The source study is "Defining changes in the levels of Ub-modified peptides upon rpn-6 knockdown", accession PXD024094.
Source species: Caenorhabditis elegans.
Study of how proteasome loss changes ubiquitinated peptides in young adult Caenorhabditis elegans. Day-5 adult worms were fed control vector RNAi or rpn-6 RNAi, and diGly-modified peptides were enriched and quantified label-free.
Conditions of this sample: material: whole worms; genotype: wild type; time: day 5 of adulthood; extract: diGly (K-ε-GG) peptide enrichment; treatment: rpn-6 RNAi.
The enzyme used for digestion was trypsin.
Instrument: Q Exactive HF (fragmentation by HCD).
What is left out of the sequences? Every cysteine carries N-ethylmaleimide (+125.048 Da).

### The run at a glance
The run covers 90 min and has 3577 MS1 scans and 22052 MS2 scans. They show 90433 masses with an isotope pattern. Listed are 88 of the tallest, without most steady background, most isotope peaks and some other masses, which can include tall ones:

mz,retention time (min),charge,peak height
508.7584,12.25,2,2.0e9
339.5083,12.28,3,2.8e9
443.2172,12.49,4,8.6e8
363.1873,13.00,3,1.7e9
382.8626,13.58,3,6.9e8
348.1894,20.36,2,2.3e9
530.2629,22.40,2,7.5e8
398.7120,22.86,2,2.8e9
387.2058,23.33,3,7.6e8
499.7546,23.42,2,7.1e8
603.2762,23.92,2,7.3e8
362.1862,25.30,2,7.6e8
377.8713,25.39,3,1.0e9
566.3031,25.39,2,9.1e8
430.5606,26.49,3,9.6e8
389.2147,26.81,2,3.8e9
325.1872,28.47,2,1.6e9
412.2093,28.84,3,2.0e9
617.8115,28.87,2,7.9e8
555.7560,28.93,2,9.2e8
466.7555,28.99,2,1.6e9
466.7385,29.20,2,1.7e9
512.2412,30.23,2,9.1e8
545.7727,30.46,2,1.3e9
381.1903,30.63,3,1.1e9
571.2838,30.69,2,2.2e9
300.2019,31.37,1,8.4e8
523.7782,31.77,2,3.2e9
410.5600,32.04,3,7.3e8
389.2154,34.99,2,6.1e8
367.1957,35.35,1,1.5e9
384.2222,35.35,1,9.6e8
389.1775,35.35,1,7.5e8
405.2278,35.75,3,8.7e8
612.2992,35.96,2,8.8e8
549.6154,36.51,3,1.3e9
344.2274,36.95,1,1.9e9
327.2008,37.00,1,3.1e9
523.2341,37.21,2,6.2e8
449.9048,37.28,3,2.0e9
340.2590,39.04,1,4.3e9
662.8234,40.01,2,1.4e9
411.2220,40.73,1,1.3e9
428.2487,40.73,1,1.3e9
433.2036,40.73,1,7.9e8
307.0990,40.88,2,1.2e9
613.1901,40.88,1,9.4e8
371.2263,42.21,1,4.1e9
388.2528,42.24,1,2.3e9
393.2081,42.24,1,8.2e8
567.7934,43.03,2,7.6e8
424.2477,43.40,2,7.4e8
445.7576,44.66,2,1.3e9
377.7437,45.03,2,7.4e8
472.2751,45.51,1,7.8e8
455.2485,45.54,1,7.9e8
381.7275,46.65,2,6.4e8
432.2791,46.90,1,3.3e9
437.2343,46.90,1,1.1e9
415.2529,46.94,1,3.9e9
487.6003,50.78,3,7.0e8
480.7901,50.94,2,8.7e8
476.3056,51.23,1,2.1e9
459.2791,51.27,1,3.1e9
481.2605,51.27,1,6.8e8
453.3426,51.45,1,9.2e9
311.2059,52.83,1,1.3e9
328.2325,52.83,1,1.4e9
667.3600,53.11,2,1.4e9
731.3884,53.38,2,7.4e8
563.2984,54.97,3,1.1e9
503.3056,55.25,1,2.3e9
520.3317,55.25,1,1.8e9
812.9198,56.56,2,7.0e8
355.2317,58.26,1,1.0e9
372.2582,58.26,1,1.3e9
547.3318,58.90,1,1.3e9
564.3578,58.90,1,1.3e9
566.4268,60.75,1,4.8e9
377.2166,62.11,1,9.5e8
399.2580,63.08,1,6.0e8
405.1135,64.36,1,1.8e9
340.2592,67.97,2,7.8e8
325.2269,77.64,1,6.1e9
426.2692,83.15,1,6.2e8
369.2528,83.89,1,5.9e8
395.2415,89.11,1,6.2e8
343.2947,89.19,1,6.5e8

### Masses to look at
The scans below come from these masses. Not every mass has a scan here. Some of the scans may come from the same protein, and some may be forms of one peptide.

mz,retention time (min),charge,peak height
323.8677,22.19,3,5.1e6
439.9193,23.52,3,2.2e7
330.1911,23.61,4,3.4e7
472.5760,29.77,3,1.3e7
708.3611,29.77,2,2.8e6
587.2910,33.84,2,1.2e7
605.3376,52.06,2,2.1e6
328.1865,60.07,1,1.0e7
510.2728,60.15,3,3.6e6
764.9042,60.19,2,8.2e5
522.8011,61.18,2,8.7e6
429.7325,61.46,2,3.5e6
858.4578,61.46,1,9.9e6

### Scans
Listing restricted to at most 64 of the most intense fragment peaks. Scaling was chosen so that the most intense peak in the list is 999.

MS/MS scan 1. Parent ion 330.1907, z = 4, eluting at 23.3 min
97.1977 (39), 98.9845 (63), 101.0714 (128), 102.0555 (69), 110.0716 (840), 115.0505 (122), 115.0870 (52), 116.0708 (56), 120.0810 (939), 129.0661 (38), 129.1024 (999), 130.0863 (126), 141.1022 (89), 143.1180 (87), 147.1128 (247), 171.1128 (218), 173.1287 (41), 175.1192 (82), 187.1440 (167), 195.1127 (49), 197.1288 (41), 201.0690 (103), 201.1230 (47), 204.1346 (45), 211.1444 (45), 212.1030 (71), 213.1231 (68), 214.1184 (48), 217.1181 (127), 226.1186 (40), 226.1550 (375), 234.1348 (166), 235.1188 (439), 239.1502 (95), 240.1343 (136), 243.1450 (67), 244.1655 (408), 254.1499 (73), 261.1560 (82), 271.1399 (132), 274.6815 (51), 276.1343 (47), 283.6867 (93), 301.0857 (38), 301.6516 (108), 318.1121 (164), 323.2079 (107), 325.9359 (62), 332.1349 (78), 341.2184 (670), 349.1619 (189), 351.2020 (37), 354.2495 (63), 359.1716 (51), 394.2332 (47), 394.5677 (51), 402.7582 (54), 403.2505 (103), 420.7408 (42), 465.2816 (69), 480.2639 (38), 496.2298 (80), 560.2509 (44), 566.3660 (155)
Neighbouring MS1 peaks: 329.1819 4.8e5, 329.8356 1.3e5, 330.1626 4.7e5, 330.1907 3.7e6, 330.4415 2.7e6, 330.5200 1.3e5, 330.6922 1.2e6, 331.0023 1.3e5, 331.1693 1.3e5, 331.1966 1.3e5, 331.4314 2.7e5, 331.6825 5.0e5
Best hit: HPNFQKPKPPK (confident)
From: Myosin-3 (myo-3, P12844)
Fragment assignments:
ion	m/z
y1	147.11
y2	244.17
y3	341.22
y3++	171.11
y5	566.37
y5++	283.69
y10+++	394.23
b2	235.12
b3	349.16
b4	496.23
y1-H2O	129.10
y1-NH3	130.09
y2-H2O	226.16
y3-H2O	323.21
y7-NH3++	403.25
b3-NH3	332.13
b8-H2O++	480.26
precursor-NH3++++	325.94
internal-PP	195.11
internal-PN	212.10
internal-FQ	276.13
internal-KPK	354.25
internal-PNF	359.17
imm Q	101.07
imm H	110.07
imm F	120.08
y10+++ 13C	394.57

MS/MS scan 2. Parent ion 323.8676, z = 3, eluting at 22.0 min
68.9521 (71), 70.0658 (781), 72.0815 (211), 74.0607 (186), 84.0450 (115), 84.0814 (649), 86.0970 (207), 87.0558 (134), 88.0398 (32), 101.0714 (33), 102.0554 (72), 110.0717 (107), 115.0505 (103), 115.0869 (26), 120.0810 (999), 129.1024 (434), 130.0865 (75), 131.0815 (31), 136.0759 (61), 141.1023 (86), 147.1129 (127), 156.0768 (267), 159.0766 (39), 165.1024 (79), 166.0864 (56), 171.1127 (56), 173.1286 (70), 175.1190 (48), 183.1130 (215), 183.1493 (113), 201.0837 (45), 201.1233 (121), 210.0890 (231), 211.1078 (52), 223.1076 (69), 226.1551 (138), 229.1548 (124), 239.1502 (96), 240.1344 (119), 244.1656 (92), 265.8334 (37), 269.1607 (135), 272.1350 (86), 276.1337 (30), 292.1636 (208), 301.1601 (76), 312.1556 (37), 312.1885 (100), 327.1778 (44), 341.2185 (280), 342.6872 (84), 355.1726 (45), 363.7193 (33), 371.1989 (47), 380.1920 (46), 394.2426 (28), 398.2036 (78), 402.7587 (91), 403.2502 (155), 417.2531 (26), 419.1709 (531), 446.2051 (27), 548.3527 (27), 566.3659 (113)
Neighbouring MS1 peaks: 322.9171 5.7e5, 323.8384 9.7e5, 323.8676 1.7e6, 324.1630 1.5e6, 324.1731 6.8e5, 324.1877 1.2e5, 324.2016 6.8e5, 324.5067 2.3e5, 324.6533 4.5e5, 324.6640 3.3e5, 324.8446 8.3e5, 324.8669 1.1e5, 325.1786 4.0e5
Relative to scan 1, this peptide measures about 348.15 Da lighter. The peaks in common include that scan's y1, y2, y3, y3++ and y5.
Best hit: FQKPKPPK (probable)
From: Myosin-3 (myo-3, P12844)
Fragment assignments:
ion	m/z
y1	147.11
y1++	74.06
y2	244.17
y3	341.22
y3++	171.11
y5	566.37
b2	276.13
b6++	363.72
y1-H2O	129.10
y1-NH3	130.09
y2-H2O	226.16
y7-NH3++	403.25
imm P	70.07
imm Q-NH3	84.05
imm K-NH3	84.08
imm Q	101.07
imm F	120.08

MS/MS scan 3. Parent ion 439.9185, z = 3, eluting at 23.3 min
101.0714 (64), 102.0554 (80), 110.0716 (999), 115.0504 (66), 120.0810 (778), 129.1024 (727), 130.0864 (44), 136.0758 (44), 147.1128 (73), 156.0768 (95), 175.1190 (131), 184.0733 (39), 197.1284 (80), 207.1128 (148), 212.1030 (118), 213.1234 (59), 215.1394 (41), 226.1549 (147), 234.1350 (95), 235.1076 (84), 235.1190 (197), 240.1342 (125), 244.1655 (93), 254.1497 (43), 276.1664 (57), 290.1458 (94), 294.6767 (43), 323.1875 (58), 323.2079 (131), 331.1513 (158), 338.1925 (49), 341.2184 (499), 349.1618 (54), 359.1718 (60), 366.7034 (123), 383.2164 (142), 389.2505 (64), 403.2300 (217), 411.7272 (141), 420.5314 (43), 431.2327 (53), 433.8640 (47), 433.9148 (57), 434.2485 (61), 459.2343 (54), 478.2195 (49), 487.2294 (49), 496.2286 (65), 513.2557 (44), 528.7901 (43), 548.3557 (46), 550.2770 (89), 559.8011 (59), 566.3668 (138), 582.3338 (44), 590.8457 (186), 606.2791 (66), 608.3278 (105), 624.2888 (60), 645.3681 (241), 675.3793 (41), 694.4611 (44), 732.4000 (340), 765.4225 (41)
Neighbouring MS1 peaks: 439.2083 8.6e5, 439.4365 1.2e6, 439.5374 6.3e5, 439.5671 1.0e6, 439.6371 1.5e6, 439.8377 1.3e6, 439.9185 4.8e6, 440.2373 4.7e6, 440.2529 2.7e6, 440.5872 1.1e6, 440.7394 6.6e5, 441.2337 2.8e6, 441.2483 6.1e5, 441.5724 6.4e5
The same neutral mass as scan 1, in a different charge state and at about the same time. Recurring here: scan 1's b2, b3, b4, y1, y2, y3 and y5.
Best hit: HPNFQKPKPPK (confident)
From: Myosin-3 (myo-3, P12844)
Fragment assignments:
ion	m/z
y1	147.11
y2	244.17
y3	341.22
y5	566.37
y6	694.46
y10++	590.85
b2	235.12
b3	349.16
b4	496.23
b5	624.29
y1-H2O	129.10
y1-NH3	130.09
y2-H2O	226.15
y3-H2O	323.21
y10-NH3++	582.33
b3-H2O	331.15
b4-H2O	478.22
b5-H2O	606.28
b9-H2O++	528.79
precursor-H2O+++	433.91
precursor-NH3+++	434.25
internal-PN	212.10
internal-PNF	359.17
internal-PNFQ	487.23
imm Q	101.07
imm H	110.07
imm F	120.08

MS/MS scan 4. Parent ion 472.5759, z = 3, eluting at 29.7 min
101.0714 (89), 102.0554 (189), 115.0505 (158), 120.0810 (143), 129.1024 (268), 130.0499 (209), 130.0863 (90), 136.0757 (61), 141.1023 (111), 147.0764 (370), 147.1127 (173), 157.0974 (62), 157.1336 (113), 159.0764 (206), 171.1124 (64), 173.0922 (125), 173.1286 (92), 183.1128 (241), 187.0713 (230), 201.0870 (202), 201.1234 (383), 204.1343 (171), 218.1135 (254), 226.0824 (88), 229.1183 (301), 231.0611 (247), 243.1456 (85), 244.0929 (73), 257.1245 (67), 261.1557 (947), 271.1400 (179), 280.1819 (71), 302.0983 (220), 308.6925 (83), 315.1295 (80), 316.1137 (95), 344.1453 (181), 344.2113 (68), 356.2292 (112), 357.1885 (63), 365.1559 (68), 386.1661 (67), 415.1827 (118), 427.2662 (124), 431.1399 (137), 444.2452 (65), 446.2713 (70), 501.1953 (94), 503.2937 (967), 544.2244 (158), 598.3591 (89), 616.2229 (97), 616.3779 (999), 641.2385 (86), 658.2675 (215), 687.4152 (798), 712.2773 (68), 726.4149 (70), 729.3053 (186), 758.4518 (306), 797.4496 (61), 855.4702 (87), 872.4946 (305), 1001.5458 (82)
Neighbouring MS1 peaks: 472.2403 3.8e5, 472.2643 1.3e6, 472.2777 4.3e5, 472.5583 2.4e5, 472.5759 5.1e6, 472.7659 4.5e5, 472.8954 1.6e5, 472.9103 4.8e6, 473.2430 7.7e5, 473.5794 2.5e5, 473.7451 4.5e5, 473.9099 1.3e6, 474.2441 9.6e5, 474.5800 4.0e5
Best hit: LDDAENAALK[GG]GGK (confident)
From: Myosin-3 (myo-3, P12844)
Fragment assignments:
ion	m/z
y1	147.11
y2	204.13
y3	261.16
y4	503.29
y5	616.38
y5++	308.69
y6	687.42
y6++	344.21
y7	758.45
y8	872.49
y9	1001.55
b2	229.12
b3	344.15
b4	415.18
b5	544.22
b6	658.27
b7	729.31
y1-H2O	129.10
y1-NH3	130.09
y3-H2O	243.15
y8-NH3	855.47
b6-NH3	641.24
b7-NH3	712.28
a2	201.12
internal-GG	115.05
internal-DA-CO	159.08
internal-AE-CO	173.09
internal-DA	187.07
internal-AE	201.09
internal-EN-H2O	226.08
internal-DD	231.06
internal-EN	244.09
internal-NAA	257.12
internal-DDA	302.10
internal-AEN	315.13
internal-DAE	316.11
internal-LK[GG]	356.23
internal-K[GG]GG	357.19
internal-AENA	386.17
internal-ALK[GG]	427.27
internal-DDAE	431.14
imm E	102.06

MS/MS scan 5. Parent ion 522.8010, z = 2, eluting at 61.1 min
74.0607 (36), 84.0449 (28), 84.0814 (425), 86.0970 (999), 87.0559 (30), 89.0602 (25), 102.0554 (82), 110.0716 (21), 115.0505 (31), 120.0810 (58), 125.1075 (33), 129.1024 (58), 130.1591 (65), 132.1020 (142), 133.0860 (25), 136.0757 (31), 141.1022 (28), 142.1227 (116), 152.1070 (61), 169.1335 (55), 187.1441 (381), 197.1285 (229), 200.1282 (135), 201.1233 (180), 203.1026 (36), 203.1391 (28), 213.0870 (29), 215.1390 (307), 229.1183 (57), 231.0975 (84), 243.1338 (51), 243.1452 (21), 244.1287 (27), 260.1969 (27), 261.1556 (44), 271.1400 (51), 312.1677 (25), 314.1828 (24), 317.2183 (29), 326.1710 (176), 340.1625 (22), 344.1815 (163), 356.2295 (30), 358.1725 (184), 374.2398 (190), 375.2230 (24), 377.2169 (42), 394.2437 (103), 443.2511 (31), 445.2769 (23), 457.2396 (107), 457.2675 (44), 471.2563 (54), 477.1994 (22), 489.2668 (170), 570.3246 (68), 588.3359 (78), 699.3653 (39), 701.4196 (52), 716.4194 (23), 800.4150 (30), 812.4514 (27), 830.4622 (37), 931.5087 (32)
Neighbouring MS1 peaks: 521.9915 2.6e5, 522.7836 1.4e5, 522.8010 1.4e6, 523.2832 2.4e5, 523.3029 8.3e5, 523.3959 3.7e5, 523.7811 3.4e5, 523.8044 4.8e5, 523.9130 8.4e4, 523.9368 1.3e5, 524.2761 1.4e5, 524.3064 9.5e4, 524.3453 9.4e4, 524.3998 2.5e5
Best hit: LTELVDK[GG]L (confident)
From: Myosin-3 (myo-3, P12844)
Fragment assignments:
ion	m/z
y1	132.10
y2	374.24
y3	489.27
y4	588.34
y5	701.42
y6	830.46
y7	931.51
b2	215.14
b3	344.18
b4	457.27
y2-H2O	356.23
y3-H2O	471.26
y4-H2O	570.32
y6-H2O	812.45
b2-H2O	197.13
b3-H2O	326.17
a2	187.14
internal-TE-CO	203.10
internal-TE-H2O	213.09
internal-TE	231.10
internal-EL	243.13
internal-DK[GG]	358.17
internal-TELV	443.25
internal-VDK[GG]	457.24
imm T	74.06
imm E-H2O	84.04
imm L/I	86.10
imm E	102.06

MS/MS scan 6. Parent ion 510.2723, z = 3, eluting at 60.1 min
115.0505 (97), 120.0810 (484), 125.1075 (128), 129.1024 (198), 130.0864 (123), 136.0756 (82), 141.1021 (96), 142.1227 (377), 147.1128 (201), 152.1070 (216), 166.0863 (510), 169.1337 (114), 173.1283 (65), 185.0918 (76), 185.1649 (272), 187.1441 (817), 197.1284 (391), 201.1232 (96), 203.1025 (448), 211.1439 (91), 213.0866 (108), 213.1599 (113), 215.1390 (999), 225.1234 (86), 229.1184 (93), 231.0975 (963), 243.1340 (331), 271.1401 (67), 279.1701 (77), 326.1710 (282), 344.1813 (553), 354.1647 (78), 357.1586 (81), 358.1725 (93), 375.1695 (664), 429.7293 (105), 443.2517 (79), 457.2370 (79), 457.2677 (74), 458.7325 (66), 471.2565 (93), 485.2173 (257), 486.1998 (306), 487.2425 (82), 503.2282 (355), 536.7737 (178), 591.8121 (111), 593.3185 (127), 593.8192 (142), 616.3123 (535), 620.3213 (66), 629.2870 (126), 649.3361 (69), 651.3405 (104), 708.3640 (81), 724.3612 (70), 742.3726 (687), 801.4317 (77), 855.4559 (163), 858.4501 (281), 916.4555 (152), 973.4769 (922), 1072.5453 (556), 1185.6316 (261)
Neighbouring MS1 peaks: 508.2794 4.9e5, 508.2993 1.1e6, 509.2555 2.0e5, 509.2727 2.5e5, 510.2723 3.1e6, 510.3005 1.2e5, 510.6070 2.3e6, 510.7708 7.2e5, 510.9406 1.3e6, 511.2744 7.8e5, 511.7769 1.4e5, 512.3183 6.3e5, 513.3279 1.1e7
Relative to scan 5, the neutral mass is about 484.21 Da heavier. The peaks in common include that scan's b2, b3 and b4. Shifted by that mass: scan 5's y1 to 616.31 (y4 here), y2 to 858.45 (y5 here), y3 to 973.48 (y6 here), y4 to 1072.55 (y7 here), y5 to 1185.63 (y8 here).
Best hit: LTELVDK[GG]LQCK (confident)
From: Myosin-3 (myo-3, P12844)
Fragment assignments:
ion	m/z
y1	147.11
y2	375.17
y3	503.23
y4	616.31
y5	858.45
y5++	429.73
y6	973.48
y6++	487.24
y7	1072.55
y7++	536.77
y8	1185.63
y8++	593.32
y10++	708.36
b2	215.14
b3	344.18
b4	457.27
y1-H2O	129.10
y1-NH3	130.09
y2-H2O	357.16
y3-H2O	485.22
y3-NH3	486.20
b2-H2O	197.13
b3-H2O	326.17
a2	187.14
internal-LV-CO	185.16
internal-TE-CO	203.10
internal-TE-H2O	213.09
internal-LV	213.16
internal-EL-H2O	225.12
internal-TE	231.10
internal-EL	243.13
internal-DK[GG]	358.17
internal-TELV	443.25
internal-VDK[GG]	457.24
internal-DK[GG]L	471.26
y8++ 13C	593.82

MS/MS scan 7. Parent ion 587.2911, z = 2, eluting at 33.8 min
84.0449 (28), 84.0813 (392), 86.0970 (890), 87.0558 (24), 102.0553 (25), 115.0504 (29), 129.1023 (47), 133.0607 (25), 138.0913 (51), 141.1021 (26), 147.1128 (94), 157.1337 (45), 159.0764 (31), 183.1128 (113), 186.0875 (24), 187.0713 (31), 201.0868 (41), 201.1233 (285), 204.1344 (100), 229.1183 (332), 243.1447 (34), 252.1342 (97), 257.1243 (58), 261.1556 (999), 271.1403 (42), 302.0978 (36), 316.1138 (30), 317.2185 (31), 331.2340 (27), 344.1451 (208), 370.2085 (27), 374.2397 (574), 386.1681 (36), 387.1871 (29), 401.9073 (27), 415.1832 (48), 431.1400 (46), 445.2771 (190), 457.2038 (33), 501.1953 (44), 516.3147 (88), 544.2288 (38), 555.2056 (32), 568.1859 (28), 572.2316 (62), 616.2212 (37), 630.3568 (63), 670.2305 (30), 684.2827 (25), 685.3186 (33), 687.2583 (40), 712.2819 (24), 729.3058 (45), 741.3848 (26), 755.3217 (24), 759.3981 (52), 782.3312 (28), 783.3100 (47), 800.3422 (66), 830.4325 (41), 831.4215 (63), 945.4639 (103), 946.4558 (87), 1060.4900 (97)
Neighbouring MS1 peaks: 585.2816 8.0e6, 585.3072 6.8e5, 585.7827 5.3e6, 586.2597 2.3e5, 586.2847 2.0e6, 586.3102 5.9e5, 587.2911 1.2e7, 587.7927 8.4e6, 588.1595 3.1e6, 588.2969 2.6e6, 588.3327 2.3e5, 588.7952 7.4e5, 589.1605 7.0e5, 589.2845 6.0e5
Against scan 4, the neutral mass is about 242.14 Da lighter. Shared peaks include that scan's b2, b3, b4, b5 and b7. Shifted by that mass: that scan's y4 to 261.16 (y3 here), y5 to 374.24 (y4 here), y6 to 445.28 (y5 here), y7 to 516.31 (y6 here), y8 to 630.36 (y7 here).
Best hit: LDDAENAALKGG (confident)
From: Myosin-3 (myo-3, P12844)
Fragment assignments:
ion	m/z
y2	133.06
y3	261.16
y4	374.24
y5	445.28
y6	516.31
y7	630.36
y8	759.40
y9	830.43
y10	945.46
y11	1060.49
b2	229.12
b3	344.15
b4	415.18
b5	544.23
b7	729.31
b8	800.34
y2-H2O	115.05
y3-H2O	243.14
y8-H2O	741.38
b7-NH3	712.28
b8-H2O	782.33
b8-NH3	783.31
a2	201.12
a4	387.19
internal-DA-CO	159.08
internal-NA	186.09
internal-DA	187.07
internal-AE	201.09
internal-NAA	257.12
internal-DDA	302.10
internal-DAE	316.11
internal-NAAL	370.21
internal-AENA	386.17
internal-DDAE	431.14
imm E-H2O	84.04
imm K-NH3	84.08
imm L/I	86.10
imm N	87.06
imm E	102.06

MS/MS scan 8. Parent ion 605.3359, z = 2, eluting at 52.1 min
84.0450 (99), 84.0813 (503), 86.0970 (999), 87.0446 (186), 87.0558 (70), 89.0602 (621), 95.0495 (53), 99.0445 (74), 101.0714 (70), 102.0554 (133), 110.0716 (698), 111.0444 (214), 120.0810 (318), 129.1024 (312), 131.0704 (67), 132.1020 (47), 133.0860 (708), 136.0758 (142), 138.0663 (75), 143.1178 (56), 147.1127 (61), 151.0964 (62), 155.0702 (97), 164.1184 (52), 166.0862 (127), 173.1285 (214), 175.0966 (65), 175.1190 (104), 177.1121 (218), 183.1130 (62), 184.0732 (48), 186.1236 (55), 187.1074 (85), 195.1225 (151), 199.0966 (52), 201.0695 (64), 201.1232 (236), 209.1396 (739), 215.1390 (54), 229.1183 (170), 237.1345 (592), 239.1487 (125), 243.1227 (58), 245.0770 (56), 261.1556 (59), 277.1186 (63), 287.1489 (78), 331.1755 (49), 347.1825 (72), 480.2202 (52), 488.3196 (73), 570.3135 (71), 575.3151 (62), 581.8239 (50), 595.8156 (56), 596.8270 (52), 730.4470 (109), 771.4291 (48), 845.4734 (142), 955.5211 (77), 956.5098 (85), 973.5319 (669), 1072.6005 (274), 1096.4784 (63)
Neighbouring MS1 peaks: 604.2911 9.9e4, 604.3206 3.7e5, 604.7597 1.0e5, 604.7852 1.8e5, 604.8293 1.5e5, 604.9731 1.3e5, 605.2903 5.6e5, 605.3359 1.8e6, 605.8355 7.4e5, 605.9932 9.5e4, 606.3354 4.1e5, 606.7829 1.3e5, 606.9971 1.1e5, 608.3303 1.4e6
Best hit: HVQDLELSLR (confident)
From: Myosin-3 (myo-3, P12844)
Fragment assignments:
ion	m/z
y1	175.12
y4	488.32
y6	730.45
y7	845.47
y8	973.53
y9	1072.60
b2	237.13
b4	480.22
y8-H2O	955.52
y8-NH3	956.51
b3-H2O	347.18
a2	209.14
internal-LS-CO	173.13
internal-LS-H2O	183.11
internal-LS	201.12
internal-DL	229.12
imm E-H2O	84.05
imm L/I	86.10
imm Q	101.07
imm E	102.06
imm H	110.07

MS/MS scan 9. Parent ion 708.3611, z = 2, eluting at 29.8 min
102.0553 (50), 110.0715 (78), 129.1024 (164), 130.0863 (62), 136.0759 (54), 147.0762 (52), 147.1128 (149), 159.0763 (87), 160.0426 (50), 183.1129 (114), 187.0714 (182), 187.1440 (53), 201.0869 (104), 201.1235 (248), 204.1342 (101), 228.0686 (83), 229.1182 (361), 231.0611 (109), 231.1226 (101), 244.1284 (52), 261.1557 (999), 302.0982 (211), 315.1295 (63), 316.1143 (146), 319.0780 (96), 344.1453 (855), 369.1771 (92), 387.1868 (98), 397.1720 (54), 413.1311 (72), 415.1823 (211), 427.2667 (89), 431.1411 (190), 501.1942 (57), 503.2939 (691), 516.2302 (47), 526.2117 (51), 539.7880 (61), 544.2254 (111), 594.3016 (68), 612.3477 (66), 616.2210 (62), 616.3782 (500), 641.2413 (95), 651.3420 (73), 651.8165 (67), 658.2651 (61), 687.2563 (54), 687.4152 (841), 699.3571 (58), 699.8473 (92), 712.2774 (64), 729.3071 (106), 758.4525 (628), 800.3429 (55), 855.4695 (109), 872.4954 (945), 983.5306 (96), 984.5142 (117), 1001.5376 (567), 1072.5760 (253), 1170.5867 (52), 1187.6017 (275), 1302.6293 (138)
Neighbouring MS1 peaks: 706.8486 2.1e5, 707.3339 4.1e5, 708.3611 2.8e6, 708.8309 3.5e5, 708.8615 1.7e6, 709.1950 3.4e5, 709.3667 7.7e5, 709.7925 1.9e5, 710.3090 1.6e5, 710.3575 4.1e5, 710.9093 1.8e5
The same neutral mass as scan 4, at another charge and at about the same time. Recurring here: scan 4's y2, y3, y4, y5, y6, y7, y8 and y9.
Best hit: LDDAENAALK[GG]GGK (confident)
From: Myosin-3 (myo-3, P12844)
Fragment assignments:
ion	m/z
y1	147.11
y2	204.13
y3	261.16
y4	503.29
y5	616.38
y6	687.42
y7	758.45
y8	872.50
y9	1001.54
y10	1072.58
y11	1187.60
y11++	594.30
y12	1302.63
y12++	651.82
b2	229.12
b3	344.15
b4	415.18
b5	544.23
b6	658.27
b7	729.31
b8	800.34
y1-H2O	129.10
y1-NH3	130.09
y3-NH3	244.13
y8-NH3	855.47
y9-H2O	983.53
y9-NH3	984.51
b4-H2O	397.17
b5-H2O	526.21
b6-NH3	641.24
b7-NH3	712.28
a2	201.12
a4	387.19
a5	516.23
precursor-H2O++	699.36
precursor-NH3++	699.85
internal-DA-CO	159.08
internal-DA	187.07
internal-AE	201.09
internal-DD	231.06
internal-DDA	302.10
internal-AEN	315.13
internal-DAE	316.11
internal-ALK[GG]	427.27
internal-DDAE	431.14
imm E	102.06

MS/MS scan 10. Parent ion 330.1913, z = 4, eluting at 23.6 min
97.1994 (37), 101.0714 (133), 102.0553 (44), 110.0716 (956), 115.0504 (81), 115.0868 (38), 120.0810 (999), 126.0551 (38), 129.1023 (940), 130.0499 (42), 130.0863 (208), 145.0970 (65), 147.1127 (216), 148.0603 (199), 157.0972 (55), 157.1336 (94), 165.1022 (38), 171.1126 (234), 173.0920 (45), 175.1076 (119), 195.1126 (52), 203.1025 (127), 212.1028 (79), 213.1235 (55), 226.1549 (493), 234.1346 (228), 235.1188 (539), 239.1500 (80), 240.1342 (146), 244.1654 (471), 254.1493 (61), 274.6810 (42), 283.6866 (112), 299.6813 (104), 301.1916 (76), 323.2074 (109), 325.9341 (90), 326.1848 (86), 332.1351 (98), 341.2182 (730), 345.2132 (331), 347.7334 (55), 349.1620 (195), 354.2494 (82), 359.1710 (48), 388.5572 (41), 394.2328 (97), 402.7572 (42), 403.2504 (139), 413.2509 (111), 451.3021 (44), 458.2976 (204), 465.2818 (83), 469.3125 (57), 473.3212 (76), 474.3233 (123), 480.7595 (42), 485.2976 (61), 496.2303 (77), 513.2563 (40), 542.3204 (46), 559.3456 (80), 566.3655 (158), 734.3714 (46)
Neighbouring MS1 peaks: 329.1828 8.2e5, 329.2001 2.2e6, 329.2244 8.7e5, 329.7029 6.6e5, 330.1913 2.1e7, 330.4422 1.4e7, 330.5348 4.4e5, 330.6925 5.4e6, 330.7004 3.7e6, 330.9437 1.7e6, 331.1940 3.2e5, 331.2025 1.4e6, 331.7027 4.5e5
Same precursor as scan 1 and at about the same time. Recurring here: scan 1's b4, y1, y2, y3, y3++, y5, y5++ and y10+++.
Best hit: HPNFQKPKPPK (confident)
From: Myosin-3 (myo-3, P12844)
Fragment assignments:
ion	m/z
y1	147.11
y2	244.17
y3	341.22
y3++	171.11
y4	469.31
y5	566.37
y5++	283.69
y6++	347.73
y8++	485.30
y9++	542.32
y10+++	394.23
b2	235.12
b3	349.16
b4	496.23
y1-H2O	129.10
y1-NH3	130.09
y2-H2O	226.15
y3-H2O	323.21
y4-H2O	451.30
y7-NH3++	403.25
b3-NH3	332.14
b6-H2O	734.37
b8-NH3++	480.76
precursor-NH3++++	325.93
internal-PP	195.11
internal-PN	212.10
internal-KPK	354.25
internal-PNF	359.17
imm Q	101.07
imm H	110.07
imm F	120.08
precursor-NH3++++ 13C	326.18

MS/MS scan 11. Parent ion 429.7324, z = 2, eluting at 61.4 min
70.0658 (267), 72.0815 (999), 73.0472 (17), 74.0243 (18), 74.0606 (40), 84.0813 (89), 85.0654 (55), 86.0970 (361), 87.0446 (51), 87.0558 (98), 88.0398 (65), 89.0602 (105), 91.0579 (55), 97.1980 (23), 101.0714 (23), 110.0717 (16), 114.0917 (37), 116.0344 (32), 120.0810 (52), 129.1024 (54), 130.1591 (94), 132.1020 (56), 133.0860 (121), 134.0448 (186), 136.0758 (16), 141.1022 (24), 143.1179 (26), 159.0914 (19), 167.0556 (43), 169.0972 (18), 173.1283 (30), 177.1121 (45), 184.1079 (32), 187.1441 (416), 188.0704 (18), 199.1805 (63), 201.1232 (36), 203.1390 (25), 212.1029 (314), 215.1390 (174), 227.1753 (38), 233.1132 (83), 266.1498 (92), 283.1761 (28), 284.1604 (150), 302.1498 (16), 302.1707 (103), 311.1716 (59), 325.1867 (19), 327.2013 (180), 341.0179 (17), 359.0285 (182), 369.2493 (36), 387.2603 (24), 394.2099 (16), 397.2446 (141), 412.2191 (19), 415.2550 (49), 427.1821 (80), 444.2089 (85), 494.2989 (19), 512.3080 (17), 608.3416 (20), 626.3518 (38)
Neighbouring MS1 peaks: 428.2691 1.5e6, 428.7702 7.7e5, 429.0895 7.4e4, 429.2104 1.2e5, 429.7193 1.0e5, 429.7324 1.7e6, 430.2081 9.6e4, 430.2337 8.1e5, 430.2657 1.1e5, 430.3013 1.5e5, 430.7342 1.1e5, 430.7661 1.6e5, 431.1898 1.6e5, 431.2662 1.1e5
Best hit: TISLPNVD (confident)
From: Troponin I 2 (unc-27, Q9GYF1)
Fragment assignments:
ion	m/z
y1	134.04
y2	233.11
y4	444.21
b2	215.14
b3	302.17
b4	415.26
b5	512.31
b6	626.35
y1-H2O	116.03
y4-NH3	427.18
b3-H2O	284.16
b4-H2O	397.24
b5-H2O	494.30
b6-H2O	608.34
a1	74.06
a2	187.14
a4	387.26
internal-IS-CO	173.13
internal-PN-CO	184.11
internal-IS	201.12
internal-PN	212.10
internal-PNV	311.17
internal-LPN	325.19
internal-SLPN	412.22
imm P	70.07
imm V	72.08
imm L/I	86.10
imm N	87.06
imm D	88.04

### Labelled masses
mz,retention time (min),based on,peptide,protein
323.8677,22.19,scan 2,FQKPKPPK,myo-3
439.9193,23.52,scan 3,HPNFQKPKPPK,myo-3
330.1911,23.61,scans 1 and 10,HPNFQKPKPPK,myo-3
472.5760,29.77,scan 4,LDDAENAALK[GG]GGK,myo-3
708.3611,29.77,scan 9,LDDAENAALK[GG]GGK,myo-3
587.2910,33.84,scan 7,LDDAENAALKGG,myo-3
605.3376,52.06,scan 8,HVQDLELSLR,myo-3
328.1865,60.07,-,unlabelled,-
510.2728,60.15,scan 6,LTELVDK[GG]LQCK,myo-3
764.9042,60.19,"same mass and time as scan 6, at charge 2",LTELVDK[GG]LQCK,myo-3
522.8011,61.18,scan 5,LTELVDK[GG]L,myo-3
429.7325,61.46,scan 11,TISLPNVD,unc-27
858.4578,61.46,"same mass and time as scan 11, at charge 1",TISLPNVD,unc-27

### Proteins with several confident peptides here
- Scans 1, 2, 3, 4, 5, 6, 7, 8, 9 and 10: 7 peptides of Myosin-3 (myo-3, P12844). These scans cover residues 564-574, 966-975, 1810-1822 and 1877-1887 of its 1969 residues.